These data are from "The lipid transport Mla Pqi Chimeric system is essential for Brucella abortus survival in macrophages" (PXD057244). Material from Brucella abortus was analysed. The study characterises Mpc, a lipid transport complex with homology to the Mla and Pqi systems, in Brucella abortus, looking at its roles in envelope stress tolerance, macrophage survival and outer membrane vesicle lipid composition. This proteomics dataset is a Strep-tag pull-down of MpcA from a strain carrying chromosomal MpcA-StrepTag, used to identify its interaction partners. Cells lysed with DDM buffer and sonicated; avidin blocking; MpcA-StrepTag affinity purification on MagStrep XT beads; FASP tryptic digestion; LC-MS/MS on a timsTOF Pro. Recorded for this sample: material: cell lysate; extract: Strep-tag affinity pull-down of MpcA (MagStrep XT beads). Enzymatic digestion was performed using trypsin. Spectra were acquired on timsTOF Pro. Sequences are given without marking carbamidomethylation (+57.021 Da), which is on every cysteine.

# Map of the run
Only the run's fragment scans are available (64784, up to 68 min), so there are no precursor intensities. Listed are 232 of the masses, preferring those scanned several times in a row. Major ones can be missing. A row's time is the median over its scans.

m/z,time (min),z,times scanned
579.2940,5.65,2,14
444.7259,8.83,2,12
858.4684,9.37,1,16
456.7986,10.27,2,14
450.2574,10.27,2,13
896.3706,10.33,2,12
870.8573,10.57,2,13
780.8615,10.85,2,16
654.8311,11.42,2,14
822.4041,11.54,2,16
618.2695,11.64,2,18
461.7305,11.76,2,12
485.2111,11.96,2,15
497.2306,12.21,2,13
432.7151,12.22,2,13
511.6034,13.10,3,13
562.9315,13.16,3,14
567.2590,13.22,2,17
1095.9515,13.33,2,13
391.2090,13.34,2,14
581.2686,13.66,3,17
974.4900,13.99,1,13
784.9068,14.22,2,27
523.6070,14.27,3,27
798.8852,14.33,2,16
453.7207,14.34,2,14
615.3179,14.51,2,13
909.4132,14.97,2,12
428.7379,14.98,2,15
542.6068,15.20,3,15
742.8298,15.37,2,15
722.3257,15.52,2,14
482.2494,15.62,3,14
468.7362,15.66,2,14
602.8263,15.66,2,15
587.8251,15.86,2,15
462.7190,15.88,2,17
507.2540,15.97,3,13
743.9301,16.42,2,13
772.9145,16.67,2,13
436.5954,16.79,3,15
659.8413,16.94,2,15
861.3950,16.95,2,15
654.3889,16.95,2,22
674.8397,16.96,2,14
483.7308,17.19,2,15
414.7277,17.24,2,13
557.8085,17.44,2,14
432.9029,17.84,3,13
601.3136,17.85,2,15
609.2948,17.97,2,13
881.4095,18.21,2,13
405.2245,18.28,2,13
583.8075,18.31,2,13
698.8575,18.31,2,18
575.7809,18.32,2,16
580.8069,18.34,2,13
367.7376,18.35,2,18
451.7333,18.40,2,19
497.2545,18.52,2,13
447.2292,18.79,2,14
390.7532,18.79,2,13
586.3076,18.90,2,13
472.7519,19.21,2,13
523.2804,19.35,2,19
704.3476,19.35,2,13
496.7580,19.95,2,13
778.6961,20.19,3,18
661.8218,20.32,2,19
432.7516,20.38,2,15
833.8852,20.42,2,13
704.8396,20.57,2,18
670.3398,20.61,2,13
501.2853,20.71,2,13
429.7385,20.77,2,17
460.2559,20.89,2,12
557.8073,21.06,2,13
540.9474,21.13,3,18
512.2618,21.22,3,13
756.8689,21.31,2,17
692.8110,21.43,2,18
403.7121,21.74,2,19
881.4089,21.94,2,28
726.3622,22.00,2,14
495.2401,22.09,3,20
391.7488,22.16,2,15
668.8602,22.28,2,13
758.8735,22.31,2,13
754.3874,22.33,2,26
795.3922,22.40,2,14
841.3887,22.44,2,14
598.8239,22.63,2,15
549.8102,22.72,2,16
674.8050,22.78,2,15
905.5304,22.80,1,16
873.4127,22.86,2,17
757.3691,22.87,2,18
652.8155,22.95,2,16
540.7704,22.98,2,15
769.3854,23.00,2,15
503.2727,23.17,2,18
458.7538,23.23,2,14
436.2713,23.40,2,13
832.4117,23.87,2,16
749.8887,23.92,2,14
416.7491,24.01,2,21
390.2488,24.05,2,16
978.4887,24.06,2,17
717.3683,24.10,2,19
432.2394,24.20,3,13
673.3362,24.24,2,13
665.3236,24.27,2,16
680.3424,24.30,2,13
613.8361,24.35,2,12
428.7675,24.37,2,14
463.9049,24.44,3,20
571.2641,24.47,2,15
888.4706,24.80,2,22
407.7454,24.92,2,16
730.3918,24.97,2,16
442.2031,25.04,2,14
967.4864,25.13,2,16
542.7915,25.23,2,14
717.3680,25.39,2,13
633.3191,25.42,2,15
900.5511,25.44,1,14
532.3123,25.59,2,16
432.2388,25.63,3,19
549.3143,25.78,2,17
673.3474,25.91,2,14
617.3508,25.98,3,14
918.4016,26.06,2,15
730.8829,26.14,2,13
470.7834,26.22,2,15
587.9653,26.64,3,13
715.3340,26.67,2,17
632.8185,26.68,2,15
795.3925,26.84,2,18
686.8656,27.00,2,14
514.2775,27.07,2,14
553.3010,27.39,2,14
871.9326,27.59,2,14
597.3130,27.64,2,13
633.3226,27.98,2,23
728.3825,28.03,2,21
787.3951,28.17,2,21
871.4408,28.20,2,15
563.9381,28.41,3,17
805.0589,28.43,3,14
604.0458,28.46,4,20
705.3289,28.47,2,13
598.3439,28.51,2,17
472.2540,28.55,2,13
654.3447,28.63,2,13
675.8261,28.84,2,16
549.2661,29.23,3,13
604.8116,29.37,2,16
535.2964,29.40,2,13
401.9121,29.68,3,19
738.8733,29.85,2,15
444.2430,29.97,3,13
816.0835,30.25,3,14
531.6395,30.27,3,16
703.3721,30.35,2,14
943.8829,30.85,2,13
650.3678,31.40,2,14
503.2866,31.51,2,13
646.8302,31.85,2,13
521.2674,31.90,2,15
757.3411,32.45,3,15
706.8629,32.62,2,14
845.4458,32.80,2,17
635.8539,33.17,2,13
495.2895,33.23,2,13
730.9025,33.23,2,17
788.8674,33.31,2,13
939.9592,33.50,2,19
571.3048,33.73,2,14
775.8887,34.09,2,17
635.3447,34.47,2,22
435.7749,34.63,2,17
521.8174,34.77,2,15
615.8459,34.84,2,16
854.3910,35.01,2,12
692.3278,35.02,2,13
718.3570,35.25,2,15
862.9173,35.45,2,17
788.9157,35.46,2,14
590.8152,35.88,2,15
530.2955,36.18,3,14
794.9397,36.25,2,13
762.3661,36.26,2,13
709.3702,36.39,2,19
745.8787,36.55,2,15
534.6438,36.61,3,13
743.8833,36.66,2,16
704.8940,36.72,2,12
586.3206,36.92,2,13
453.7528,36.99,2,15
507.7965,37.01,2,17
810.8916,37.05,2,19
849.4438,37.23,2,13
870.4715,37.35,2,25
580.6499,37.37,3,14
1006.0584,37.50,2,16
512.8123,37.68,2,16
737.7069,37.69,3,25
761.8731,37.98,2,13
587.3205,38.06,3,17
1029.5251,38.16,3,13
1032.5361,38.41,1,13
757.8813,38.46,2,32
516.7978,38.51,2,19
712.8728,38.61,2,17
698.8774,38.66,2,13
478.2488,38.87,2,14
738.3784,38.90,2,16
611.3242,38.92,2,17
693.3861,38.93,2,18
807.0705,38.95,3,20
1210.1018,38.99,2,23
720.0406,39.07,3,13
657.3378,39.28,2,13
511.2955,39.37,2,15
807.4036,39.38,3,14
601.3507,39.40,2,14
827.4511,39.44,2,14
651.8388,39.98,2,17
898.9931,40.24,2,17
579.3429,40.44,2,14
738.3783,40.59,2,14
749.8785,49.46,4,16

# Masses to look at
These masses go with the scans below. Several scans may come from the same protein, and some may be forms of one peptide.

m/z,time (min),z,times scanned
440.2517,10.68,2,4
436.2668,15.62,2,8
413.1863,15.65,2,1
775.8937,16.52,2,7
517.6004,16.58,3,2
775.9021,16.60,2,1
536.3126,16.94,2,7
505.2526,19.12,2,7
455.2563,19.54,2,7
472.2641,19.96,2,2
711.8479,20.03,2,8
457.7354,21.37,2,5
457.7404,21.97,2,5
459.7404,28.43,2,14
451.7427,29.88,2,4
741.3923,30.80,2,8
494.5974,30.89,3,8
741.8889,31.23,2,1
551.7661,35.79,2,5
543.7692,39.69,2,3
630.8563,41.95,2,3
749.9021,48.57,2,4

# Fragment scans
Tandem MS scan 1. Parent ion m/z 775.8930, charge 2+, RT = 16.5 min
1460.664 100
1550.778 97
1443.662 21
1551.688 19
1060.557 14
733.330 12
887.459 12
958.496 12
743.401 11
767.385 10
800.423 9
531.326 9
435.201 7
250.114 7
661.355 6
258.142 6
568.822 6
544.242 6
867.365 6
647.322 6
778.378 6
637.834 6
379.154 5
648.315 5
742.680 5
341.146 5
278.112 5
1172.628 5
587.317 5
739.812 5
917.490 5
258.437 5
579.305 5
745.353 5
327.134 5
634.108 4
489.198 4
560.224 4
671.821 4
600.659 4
Hits:
1. NYTITASGPDGAAGKK	probable, 90%
Fragment assignments: 250.114 a(2); 278.112 b(2); 379.154 b(3); 531.326 y(6); 743.401 y(8); 767.385 parent-NH3^2; 800.423 y(9); 887.459 y(10); 958.496 y(11); 1172.628 y(13); 1550.778 parent

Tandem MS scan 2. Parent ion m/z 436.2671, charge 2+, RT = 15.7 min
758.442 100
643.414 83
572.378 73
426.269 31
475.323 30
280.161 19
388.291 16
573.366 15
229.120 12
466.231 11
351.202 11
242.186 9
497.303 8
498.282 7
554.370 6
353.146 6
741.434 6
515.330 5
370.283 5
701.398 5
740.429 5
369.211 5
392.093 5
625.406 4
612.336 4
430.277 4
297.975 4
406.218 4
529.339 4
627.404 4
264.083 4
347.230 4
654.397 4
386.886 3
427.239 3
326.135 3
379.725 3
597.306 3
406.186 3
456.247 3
Hits:
1. LDAPSLKK	confident, 99%
Fragment assignments: 229.120 b(2); 242.186 internal LK; 369.211 internal APSL; 370.283 y(3)-H2O; 379.725 y(7)^2; 388.291 y(3); 426.269 internal PSLK; 466.231 b(5)-H2O; 475.323 y(4); 554.370 y(5)-H2O; 572.378 y(5); 625.406 y(6)-H2O; 643.414 y(6); 740.429 y(7)-H2O; 758.442 y(7)

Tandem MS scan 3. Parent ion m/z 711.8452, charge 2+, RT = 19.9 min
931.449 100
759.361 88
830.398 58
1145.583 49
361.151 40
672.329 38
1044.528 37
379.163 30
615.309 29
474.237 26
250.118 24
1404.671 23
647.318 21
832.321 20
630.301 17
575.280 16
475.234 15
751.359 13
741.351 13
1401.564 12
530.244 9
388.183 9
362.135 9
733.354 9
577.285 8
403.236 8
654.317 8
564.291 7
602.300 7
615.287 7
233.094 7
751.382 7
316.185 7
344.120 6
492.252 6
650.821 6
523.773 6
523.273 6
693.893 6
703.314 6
Against scan 1, the neutral mass is about 128.10 Da lighter. Recurring here: scan 1's b(3). Shifted by that mass: scan 1's y(6) to 403.236 (y(5) here), y(8) to 615.309 (y(7) here), y(9) to 672.329 (y(8) here), y(10) to 759.361 (y(9) here), y(11) to 830.398 (y(10) here).
Hits:
1. NYTITASGPDGAAGK	confident, 99%
Fragment assignments: 250.118 a(2); 316.185 internal TIT; 361.151 b(3)-H2O; 362.135 b(3)-NH3; 379.163 b(3); 403.236 y(5); 474.237 b(4)-H2O; 492.252 b(4); 564.291 y(13)-H2O^2; 575.280 b(5)-H2O; 615.309 y(7); 654.317 y(8)-H2O; 672.329 y(8); 733.354 b(7)-H2O; 741.351 y(9)-H2O; 751.359 b(7); 759.361 y(9); 830.398 y(10); 931.449 y(11); 1044.528 y(12); 1145.583 y(13)

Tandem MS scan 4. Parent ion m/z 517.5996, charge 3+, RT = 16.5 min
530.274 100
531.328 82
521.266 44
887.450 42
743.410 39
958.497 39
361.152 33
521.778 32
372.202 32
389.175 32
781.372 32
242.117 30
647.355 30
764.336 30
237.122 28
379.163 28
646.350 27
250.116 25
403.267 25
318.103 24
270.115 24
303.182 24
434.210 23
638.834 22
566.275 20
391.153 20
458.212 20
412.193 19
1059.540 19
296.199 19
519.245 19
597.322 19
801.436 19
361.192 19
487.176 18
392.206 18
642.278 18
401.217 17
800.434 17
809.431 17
Same neutral mass as scan 1, at another charge and at about the same time. The peaks in common include scan 1's b(3), y(6), y(8), y(9), y(10) and y(11).
Hits:
1. NYTITASGPDGAAGKK	confident, 99%
Fragment assignments: 250.116 a(2); 361.152 b(3)-H2O; 372.202 y(8)^2; 379.163 b(3); 392.206 y(9)-NH3^2; 403.267 y(4); 521.266 y(12)-H2O^2; 530.274 y(12)^2; 531.328 y(6); 646.350 y(7); 743.410 y(8); 800.434 y(9); 887.450 y(10); 958.497 y(11); 1059.540 y(12)

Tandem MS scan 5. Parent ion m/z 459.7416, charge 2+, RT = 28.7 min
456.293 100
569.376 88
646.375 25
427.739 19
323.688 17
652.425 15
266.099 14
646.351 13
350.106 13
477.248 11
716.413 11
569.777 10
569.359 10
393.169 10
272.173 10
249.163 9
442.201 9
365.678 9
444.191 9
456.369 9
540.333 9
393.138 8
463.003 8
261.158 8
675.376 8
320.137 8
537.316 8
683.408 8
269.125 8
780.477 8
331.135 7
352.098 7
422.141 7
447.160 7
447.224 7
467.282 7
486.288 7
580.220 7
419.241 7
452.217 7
Hits:
1. SDM[Oxidation]IAIPR	confident, 99%
Fragment assignments: 272.173 y(2); 350.106 b(3); 427.739 parent-CH4SO^2; 456.293 y(4); 569.376 y(5); 716.413 y(6)

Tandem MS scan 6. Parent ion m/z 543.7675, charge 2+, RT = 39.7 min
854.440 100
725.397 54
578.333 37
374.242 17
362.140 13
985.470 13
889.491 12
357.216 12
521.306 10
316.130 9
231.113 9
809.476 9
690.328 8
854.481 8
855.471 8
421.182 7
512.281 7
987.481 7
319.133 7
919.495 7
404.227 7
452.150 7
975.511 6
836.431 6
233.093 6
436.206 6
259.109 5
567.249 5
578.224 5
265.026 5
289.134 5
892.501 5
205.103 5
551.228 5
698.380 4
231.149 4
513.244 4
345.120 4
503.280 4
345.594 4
Hits:
1. TMEFGFNLK	confident, 99%
Fragment assignments: 205.103 a(2); 233.093 b(2); 357.216 y(3)-NH3; 362.140 b(3); 374.242 y(3); 521.306 y(4); 578.333 y(5); 725.397 y(6); 836.431 y(7)-H2O; 854.440 y(7); 985.470 y(8)

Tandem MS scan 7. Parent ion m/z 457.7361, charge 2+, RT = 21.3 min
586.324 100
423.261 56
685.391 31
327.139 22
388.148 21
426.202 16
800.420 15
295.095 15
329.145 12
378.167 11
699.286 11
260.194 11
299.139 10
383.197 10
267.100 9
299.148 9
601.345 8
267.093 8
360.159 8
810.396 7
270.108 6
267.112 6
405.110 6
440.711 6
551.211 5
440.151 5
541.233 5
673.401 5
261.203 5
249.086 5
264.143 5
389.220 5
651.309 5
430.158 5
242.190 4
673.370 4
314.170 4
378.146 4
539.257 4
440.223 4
Hits:
1. NDVYYIK	confident, 99%
Fragment assignments: 260.194 y(2); 329.145 b(3); 378.167 internal DVY; 423.261 y(3); 426.202 internal VYY; 541.233 internal DVYY; 586.324 y(4); 685.391 y(5); 800.420 y(6)

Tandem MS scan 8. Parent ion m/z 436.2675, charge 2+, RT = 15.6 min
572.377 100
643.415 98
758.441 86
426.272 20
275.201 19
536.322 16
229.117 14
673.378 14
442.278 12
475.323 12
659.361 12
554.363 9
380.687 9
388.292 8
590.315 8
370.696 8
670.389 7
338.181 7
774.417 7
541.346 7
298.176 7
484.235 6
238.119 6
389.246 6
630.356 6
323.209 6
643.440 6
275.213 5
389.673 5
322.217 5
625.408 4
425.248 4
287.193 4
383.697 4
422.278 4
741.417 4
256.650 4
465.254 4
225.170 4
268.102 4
Same precursor as scan 2 and at about the same time. Recurring here: that scan's b(2), y(3), y(4), y(5), y(6) and y(7).
Hits:
1. LDAPSLKK	confident, 99%
Fragment assignments: 229.117 b(2); 298.176 internal PSL; 388.292 y(3); 426.272 internal PSLK; 475.323 y(4); 484.235 b(5); 554.363 y(5)-H2O; 572.377 y(5); 625.408 y(6)-H2O; 643.415 y(6); 741.417 y(7)-NH3; 758.441 y(7)

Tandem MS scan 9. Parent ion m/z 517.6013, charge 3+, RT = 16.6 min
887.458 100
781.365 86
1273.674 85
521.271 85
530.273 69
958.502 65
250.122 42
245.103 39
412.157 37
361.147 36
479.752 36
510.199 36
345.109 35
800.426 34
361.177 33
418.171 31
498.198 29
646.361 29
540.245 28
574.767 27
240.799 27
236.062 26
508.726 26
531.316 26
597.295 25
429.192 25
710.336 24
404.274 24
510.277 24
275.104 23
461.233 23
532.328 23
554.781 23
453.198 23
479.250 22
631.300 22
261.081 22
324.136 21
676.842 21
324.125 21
The same precursor as scan 4 and at about the same time. Shared peaks include scan 4's y(6), y(7), y(9), y(10), y(11) and y(12)^2.
Hits:
1. NYTITASGPDGAAGKK	probable, 90%
Fragment assignments: 250.122 a(2); 361.147 b(3)-H2O; 479.250 internal YTIT; 479.752 y(11)^2; 521.271 y(12)-H2O^2; 530.273 y(12)^2; 531.316 y(6); 646.361 y(7); 800.426 y(9); 887.458 y(10); 958.502 y(11); 1273.674 y(14)

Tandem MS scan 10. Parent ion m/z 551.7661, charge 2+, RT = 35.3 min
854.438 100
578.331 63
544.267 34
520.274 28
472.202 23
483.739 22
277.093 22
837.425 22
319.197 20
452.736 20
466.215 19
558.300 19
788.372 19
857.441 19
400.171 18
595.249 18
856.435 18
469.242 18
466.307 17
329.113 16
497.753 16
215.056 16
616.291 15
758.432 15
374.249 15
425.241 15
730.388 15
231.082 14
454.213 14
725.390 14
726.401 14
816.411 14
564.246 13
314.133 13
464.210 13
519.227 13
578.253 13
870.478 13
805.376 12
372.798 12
Against scan 6, this peptide measures about 16.00 Da heavier. Recurring here: that scan's y(5), y(6) and y(7).
Hits:
1. TM[Oxidation]EFGFNLK	probable, 90%
Fragment assignments: 231.082 b(2)-H2O; 314.133 b(3)-CH4SO; 578.331 y(5); 725.390 y(6); 837.425 y(7)-NH3; 854.438 y(7)

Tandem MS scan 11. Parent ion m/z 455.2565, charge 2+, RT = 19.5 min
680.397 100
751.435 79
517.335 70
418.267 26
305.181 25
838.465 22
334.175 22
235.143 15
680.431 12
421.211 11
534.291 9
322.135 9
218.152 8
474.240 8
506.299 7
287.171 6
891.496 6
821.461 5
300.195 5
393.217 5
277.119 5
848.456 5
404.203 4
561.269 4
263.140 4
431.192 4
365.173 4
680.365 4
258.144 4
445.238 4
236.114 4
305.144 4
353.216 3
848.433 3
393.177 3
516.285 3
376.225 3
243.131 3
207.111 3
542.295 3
Hits:
1. ASAYVLSAK	confident, 99%
Fragment assignments: 218.152 y(2); 235.143 internal YV-CO; 263.140 internal YV; 287.171 y(3)-H2O; 305.181 y(3); 334.175 internal AYV; 376.225 y(7)^2; 393.177 b(4); 418.267 y(4); 421.211 internal SAYV; 474.240 b(5)-H2O; 517.335 y(5); 680.397 y(6); 751.435 y(7); 838.465 y(8)

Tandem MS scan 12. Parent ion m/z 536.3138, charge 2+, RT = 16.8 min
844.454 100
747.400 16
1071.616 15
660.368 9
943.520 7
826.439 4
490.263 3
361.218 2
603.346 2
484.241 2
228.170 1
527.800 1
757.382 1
Hits:
1. KVPSGLESVR	confident, 99%
Fragment assignments: 228.170 b(2); 361.218 y(3); 484.241 internal PSGLE; 490.263 y(4); 527.800 parent-NH3^2; 603.346 y(5); 660.368 y(6); 747.400 y(7); 826.439 y(8)-H2O; 844.454 y(8); 943.520 y(9); 1071.616 parent

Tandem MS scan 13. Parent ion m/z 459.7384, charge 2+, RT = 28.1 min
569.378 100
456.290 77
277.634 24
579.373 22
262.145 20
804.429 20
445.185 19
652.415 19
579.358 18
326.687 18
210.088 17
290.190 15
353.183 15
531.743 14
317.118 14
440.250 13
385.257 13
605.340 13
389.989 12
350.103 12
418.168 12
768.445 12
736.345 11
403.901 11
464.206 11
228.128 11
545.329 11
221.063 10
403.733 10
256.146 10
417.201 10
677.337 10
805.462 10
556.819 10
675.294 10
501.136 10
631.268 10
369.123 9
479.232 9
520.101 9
The same precursor as scan 5. The peaks in common include that scan's b(3), y(4) and y(5).
Hits:
1. SDM[Oxidation]IAIPR	probable, 90%
Fragment assignments: 350.103 b(3); 385.257 y(3); 456.290 y(4); 569.378 y(5); 652.415 y(6)-CH4SO

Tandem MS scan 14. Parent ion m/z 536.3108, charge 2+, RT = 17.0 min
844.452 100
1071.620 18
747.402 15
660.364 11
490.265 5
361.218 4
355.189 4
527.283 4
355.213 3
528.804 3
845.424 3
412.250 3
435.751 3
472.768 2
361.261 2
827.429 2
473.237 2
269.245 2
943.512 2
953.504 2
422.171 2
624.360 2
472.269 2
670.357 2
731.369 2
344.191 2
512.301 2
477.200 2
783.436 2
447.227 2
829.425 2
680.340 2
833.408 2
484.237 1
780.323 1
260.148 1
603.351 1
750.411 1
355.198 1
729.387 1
The same precursor as scan 12 and at about the same time. The peaks in common include scan 12's y(3), y(4), y(5), y(6), y(7), y(8) and y(9).
Hits:
1. KVPSGLESVR	confident, 99%
Fragment assignments: 344.191 y(3)-NH3; 355.198 internal PSGL; 361.218 y(3); 412.250 b(4); 472.269 y(9)^2; 472.768 y(9)^2 13C; 473.237 y(4)-NH3; 484.237 internal PSGLE; 490.265 y(4); 603.351 y(5); 660.364 y(6); 729.387 y(7)-H2O; 747.402 y(7); 827.429 y(8)-NH3; 844.452 y(8); 943.512 y(9); 1071.620 parent

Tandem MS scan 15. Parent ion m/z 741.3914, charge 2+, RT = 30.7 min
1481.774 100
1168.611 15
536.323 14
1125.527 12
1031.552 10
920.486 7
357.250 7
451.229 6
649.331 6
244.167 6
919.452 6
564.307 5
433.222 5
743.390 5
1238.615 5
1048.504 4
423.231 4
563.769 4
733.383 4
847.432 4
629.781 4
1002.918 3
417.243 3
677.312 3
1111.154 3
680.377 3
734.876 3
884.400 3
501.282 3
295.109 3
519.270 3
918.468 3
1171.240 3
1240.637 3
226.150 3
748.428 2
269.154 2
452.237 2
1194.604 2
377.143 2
Hits:
1. LAEHIANNFDIPK	confident, 99%
Fragment assignments: 244.167 y(2); 357.250 y(3); 377.143 internal NFD; 433.222 b(4)-H2O; 451.229 b(4); 649.331 y(11)^2; 733.383 y(6); 847.432 y(7); 918.468 y(8); 1031.552 y(9); 1125.527 b(10); 1168.611 y(10); 1238.615 b(11); 1481.774 parent

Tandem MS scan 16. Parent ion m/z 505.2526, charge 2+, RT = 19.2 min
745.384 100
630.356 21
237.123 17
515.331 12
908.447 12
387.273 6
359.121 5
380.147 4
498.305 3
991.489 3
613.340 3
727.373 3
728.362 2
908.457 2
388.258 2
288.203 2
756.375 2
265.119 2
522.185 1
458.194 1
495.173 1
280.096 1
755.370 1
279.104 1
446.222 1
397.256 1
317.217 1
Hits:
1. TYDDQVLR	confident, 99%
Fragment assignments: 237.123 a(2); 265.119 b(2); 288.203 y(2); 359.121 internal DDQ; 380.147 b(3); 387.273 y(3); 495.173 b(4); 498.305 y(4)-NH3; 515.331 y(4); 522.185 internal YDDQ; 630.356 y(5); 727.373 y(6)-H2O; 728.362 y(6)-NH3; 745.384 y(6); 908.447 y(7)

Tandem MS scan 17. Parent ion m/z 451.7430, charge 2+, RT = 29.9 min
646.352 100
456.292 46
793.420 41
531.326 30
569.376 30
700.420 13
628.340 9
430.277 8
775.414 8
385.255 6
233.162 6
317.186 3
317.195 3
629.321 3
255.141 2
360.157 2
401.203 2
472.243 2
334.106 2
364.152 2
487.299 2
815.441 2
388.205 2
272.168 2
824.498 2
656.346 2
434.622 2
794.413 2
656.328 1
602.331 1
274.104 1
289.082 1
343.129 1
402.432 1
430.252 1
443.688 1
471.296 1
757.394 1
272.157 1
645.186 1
Relative to scan 13, the neutral mass is about 15.99 Da lighter. The peaks in common include scan 13's y(3), y(4) and y(5). Shifted by that mass: scan 13's b(3) to 334.106.
Hits:
1. SDMIAIPR	confident, 99%
Fragment assignments: 272.168 y(2); 334.106 b(3); 360.157 internal DMI; 385.255 y(3); 456.292 y(4); 569.376 y(5); 700.420 y(6); 815.441 y(7)

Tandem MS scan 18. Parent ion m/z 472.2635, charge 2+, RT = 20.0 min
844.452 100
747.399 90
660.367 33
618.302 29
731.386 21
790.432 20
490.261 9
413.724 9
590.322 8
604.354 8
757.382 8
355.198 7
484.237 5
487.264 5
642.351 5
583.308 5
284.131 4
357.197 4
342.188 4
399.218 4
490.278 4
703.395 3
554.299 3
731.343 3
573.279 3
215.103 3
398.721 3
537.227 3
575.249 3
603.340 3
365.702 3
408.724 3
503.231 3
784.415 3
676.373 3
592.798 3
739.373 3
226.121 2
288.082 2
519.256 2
Relative to scan 14, the neutral mass is about 128.09 Da lighter. Recurring here: that scan's y(4), y(5), y(6), y(7) and y(8).
Hits:
1. VPSGLESVR	confident, 99%
Fragment assignments: 355.198 internal PSGL; 413.724 y(8)-H2O^2; 484.237 internal PSGLE; 490.261 y(4); 583.308 b(6); 603.340 y(5); 642.351 y(6)-H2O; 660.367 y(6); 747.399 y(7); 844.452 y(8)

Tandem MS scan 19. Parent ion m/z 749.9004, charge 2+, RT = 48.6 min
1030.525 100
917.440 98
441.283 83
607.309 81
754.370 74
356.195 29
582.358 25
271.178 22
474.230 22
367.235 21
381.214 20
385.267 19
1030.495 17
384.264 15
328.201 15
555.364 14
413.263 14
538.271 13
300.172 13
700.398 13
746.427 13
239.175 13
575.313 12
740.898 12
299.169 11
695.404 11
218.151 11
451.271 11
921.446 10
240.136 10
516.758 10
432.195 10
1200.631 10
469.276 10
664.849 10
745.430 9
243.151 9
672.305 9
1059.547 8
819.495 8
Hits:
1. GLAGGLLYFPEYAK	confident, 99%
Fragment assignments: 218.151 y(2); 271.178 a(4); 299.169 b(4); 356.195 b(5); 381.214 y(3); 441.283 a(6); 451.271 b(6)-H2O; 469.276 b(6); 582.358 b(7); 607.309 y(5); 664.849 y(12)^2; 740.898 parent-H2O^2; 745.430 b(8); 754.370 y(6); 917.440 y(7); 1030.525 y(8); 1200.631 y(10)

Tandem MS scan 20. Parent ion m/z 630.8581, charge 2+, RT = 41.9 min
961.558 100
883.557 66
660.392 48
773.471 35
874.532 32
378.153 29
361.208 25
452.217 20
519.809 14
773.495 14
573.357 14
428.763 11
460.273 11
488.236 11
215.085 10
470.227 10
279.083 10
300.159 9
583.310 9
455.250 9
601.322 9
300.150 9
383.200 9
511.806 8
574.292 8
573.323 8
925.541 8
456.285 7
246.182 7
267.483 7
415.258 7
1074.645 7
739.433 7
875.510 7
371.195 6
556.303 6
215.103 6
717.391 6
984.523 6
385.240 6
Hits:
1. DALSTISIVDVK	confident, 99%
Fragment assignments: 215.103 internal VD; 246.182 y(2); 300.159 b(3); 361.208 y(3); 415.258 internal LSTI; 428.763 y(8)-H2O^2; 460.273 y(4); 470.227 b(5)-H2O; 488.236 b(5); 573.323 a(6); 573.357 y(5); 583.310 b(6)-H2O; 601.322 b(6); 660.392 y(6); 773.471 y(7); 874.532 y(8); 961.558 y(9); 1074.645 y(10)

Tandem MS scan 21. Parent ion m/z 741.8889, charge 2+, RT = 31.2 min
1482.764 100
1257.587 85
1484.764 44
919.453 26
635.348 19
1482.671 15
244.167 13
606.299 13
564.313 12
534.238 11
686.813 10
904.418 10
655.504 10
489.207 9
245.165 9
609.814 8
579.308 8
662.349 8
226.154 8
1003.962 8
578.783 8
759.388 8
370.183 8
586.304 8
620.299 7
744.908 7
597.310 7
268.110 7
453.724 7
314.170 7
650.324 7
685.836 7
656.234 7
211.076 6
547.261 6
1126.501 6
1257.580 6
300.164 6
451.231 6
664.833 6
Relative to scan 15, this peptide measures about 1.00 Da heavier. The peaks in common include that scan's b(4) and y(2). Moved by the same mass: that scan's b(10) to 1126.501, y(8) to 919.453.
Hits:
1. LAEHIAN[Deamidated]NFDIPK	possible, 50%
2. LAEHIANN[Deamidated]FDIPK	possible, 45%
Fragment assignments for the first candidate: 226.154 y(2)-H2O; 244.167 y(2); 314.170 b(3); 451.231 b(4); 564.313 b(5); 620.299 b(11)^2; 635.348 b(6); 919.453 y(8); 1126.501 b(10); 1482.764 parent

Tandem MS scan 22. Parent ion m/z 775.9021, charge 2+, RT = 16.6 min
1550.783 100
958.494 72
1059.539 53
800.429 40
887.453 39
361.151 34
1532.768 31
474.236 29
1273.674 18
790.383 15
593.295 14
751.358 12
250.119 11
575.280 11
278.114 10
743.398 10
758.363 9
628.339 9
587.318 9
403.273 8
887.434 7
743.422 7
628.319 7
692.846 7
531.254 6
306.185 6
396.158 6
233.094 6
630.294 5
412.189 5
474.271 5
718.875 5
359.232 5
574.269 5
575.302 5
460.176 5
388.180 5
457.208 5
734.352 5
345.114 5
The same neutral mass as scan 9, at another charge and at about the same time. Recurring here: that scan's y(9), y(10), y(11) and y(14).
Hits:
1. NYTITASGPDGAAGKK	probable, 90%
Fragment assignments: 250.119 a(2); 278.114 b(2); 361.151 b(3)-H2O; 403.273 y(4); 474.236 b(4)-H2O; 575.280 b(5)-H2O; 593.295 b(5); 628.339 y(7)-H2O; 718.875 y(15)^2; 743.398 y(8); 751.358 b(7); 790.383 b(8)-H2O; 800.429 y(9); 887.434 b(9)-H2O; 887.453 y(10); 958.494 y(11); 1059.539 y(12); 1273.674 y(14); 1550.783 parent

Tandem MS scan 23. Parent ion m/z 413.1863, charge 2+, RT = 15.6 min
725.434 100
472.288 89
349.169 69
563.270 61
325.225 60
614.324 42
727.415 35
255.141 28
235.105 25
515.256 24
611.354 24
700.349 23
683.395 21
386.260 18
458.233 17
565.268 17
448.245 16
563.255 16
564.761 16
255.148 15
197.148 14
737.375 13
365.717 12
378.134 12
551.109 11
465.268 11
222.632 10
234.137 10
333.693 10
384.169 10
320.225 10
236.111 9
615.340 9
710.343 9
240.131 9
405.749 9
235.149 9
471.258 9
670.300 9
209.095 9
Hits:
1. DFDVDSK	confident, 98%
Fragment assignments: 378.134 b(3); 448.245 y(4); 563.270 y(5); 710.343 y(6)

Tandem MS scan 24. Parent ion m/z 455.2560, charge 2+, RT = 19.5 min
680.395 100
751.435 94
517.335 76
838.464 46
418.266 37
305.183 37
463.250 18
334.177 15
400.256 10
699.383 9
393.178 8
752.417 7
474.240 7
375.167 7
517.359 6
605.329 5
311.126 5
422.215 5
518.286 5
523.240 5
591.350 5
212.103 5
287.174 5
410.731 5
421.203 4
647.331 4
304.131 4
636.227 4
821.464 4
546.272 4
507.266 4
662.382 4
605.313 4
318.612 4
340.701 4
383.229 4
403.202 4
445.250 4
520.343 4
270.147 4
Same precursor as scan 11 and at about the same time. The peaks in common include that scan's b(4), y(3), y(4), y(5), y(6), y(7) and y(8).
Hits:
1. ASAYVLSAK	confident, 99%
Fragment assignments: 212.103 b(3)-H2O; 287.174 y(3)-H2O; 305.183 y(3); 334.177 internal AYV; 340.701 y(6)^2; 375.167 b(4)-H2O; 393.178 b(4); 400.256 y(4)-H2O; 410.731 y(8)-H2O^2; 418.266 y(4); 474.240 b(5)-H2O; 517.335 y(5); 605.329 b(6); 662.382 y(6)-H2O; 680.395 y(6); 751.435 y(7); 838.464 y(8)

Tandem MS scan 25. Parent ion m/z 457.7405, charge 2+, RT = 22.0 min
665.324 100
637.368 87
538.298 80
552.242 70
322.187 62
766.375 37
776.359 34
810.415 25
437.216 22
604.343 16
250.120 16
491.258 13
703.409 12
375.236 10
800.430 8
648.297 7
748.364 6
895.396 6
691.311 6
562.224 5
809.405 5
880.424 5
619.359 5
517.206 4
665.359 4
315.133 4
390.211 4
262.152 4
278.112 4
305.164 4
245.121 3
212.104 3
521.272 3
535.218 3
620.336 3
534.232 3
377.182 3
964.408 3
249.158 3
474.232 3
Hits:
1. NYVYLSR	confident, 99%
Fragment assignments: 245.121 y(2)-NH3; 250.120 a(2); 262.152 y(2); 278.112 b(2); 375.236 y(3); 377.182 b(3); 521.272 y(4)-NH3; 538.298 y(4); 619.359 y(5)-H2O; 620.336 y(5)-NH3; 637.368 y(5); 800.430 y(6)

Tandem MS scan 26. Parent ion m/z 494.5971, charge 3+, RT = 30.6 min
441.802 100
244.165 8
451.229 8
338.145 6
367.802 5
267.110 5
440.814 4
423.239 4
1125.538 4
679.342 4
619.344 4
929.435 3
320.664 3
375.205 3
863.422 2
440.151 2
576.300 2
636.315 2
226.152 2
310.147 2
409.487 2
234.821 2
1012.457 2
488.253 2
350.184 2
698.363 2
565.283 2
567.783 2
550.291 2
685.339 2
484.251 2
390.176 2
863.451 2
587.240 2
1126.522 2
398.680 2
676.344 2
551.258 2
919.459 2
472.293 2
The same neutral mass as scan 15, in a different charge state and at about the same time. Shared peaks include that scan's b(4), b(10) and y(2).
Hits:
1. LAEHIANNFDIPK	probable, 90%
Fragment assignments: 244.165 y(2); 375.205 b(7)^2; 423.239 a(4); 451.229 b(4); 576.300 y(10)-NH3^2; 619.344 y(5); 676.344 y(12)-NH3^2; 863.451 b(8); 1125.538 b(10)

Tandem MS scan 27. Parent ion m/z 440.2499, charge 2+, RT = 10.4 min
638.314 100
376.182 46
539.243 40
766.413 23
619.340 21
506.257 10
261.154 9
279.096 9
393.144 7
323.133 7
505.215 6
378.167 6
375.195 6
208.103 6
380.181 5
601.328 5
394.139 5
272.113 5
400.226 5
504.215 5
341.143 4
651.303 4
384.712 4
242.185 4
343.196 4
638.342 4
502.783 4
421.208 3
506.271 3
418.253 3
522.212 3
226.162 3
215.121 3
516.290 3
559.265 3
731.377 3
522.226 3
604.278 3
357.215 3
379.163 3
Hits:
1. LKVYDNK	confident, 99%
Fragment assignments: 242.185 b(2); 261.154 y(2); 279.096 internal YD; 375.195 y(6)-NH3^2; 376.182 y(3); 506.257 internal KVYD; 522.212 y(4)-NH3; 539.243 y(4); 601.328 b(5)-H2O; 619.340 b(5); 638.314 y(5)

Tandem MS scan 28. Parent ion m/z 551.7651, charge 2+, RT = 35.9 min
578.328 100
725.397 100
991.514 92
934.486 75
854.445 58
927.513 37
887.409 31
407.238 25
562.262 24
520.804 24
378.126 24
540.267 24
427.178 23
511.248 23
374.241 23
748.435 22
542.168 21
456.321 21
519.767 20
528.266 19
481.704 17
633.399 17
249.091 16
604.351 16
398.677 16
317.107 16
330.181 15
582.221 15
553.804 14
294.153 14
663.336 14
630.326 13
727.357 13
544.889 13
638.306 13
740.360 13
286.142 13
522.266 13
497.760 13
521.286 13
Same precursor as scan 10. Shared peaks include that scan's y(5), y(6) and y(7).
Hits:
1. TM[Oxidation]EFGFNLK	confident, 99%
Fragment assignments: 249.091 b(2); 374.241 y(3); 378.126 b(3); 519.767 parent-CH4SO^2; 578.328 y(5); 582.221 b(5); 725.397 y(6); 854.445 y(7)

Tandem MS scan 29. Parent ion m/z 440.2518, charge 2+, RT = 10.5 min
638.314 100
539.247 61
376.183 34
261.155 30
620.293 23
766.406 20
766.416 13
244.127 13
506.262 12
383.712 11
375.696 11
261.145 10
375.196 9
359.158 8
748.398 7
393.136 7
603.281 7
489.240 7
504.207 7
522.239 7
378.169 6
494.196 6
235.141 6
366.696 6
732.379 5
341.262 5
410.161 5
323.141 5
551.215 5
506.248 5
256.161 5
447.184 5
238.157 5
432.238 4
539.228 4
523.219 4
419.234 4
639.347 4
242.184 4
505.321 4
Same precursor as scan 27 and at about the same time. Shared peaks include that scan's b(2), y(2), y(3), y(4) and y(5).
Hits:
1. LKVYDNK	confident, 99%
Fragment assignments: 242.184 b(2); 244.127 y(2)-NH3; 261.155 y(2); 359.158 y(3)-NH3; 375.196 y(6)-NH3^2; 376.183 y(3); 383.712 y(6)^2; 506.262 internal KVYD; 539.247 y(4); 620.293 y(5)-H2O; 638.314 y(5); 748.398 y(6)-H2O; 766.406 y(6)

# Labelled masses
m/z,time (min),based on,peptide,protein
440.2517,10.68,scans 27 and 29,LKVYDNK,Choloylglycine hydrolase family protein (Q57C43)
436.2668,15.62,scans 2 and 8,LDAPSLKK,Choloylglycine hydrolase family protein (Q57C43)
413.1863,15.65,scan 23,DFDVDSK,Choloylglycine hydrolase family protein (Q57C43)
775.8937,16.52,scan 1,NYTITASGPDGAAGKK,Choloylglycine hydrolase family protein (Q57C43)
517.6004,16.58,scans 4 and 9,NYTITASGPDGAAGKK,Choloylglycine hydrolase family protein (Q57C43)
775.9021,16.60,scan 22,NYTITASGPDGAAGKK,Choloylglycine hydrolase family protein (Q57C43)
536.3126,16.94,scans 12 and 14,KVPSGLESVR,Choloylglycine hydrolase family protein (Q57C43)
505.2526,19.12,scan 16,TYDDQVLR,Choloylglycine hydrolase family protein (Q57C43)
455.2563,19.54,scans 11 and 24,ASAYVLSAK,Choloylglycine hydrolase family protein (Q57C43)
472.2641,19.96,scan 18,VPSGLESVR,Choloylglycine hydrolase family protein (Q57C43)
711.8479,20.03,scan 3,NYTITASGPDGAAGK,Choloylglycine hydrolase family protein (Q57C43)
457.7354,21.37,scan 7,NDVYYIK,Choloylglycine hydrolase family protein (Q57C43)
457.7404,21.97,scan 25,NYVYLSR,Choloylglycine hydrolase family protein (Q57C43)
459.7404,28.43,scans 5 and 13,SDM[Oxidation]IAIPR,Choloylglycine hydrolase family protein (Q57C43)
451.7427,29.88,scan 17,SDMIAIPR,Choloylglycine hydrolase family protein (Q57C43)
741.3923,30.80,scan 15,LAEHIANNFDIPK,Choloylglycine hydrolase family protein (Q57C43)
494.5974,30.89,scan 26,LAEHIANNFDIPK,Choloylglycine hydrolase family protein (Q57C43)
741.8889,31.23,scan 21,LAEHIAN[Deamidated]NFDIPK (site uncertain),Choloylglycine hydrolase family protein (Q57C43)
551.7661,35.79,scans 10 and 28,TM[Oxidation]EFGFNLK,Choloylglycine hydrolase family protein (Q57C43)
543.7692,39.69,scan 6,TMEFGFNLK,Choloylglycine hydrolase family protein (Q57C43)
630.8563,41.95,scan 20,DALSTISIVDVK,Choloylglycine hydrolase family protein (Q57C43)
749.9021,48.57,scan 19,GLAGGLLYFPEYAK,Choloylglycine hydrolase family protein (Q57C43)

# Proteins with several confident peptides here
- Scans 1, 2, 3, 4, 5, 6, 7, 8, 9, 10, 11, 12, 13, 14, 15, 16, 17, 18, 19, 20, 21, 22, 23, 24, 25, 26, 27, 28 and 29: 16 peptides of Choloylglycine hydrolase family protein (BruAb1_1463, Q57C43). These scans cover residues 54-86, 112-125, 159-170, 201-207, 226-232, 270-301, 323-337, 343-349 and 360-367 of its 367 residues.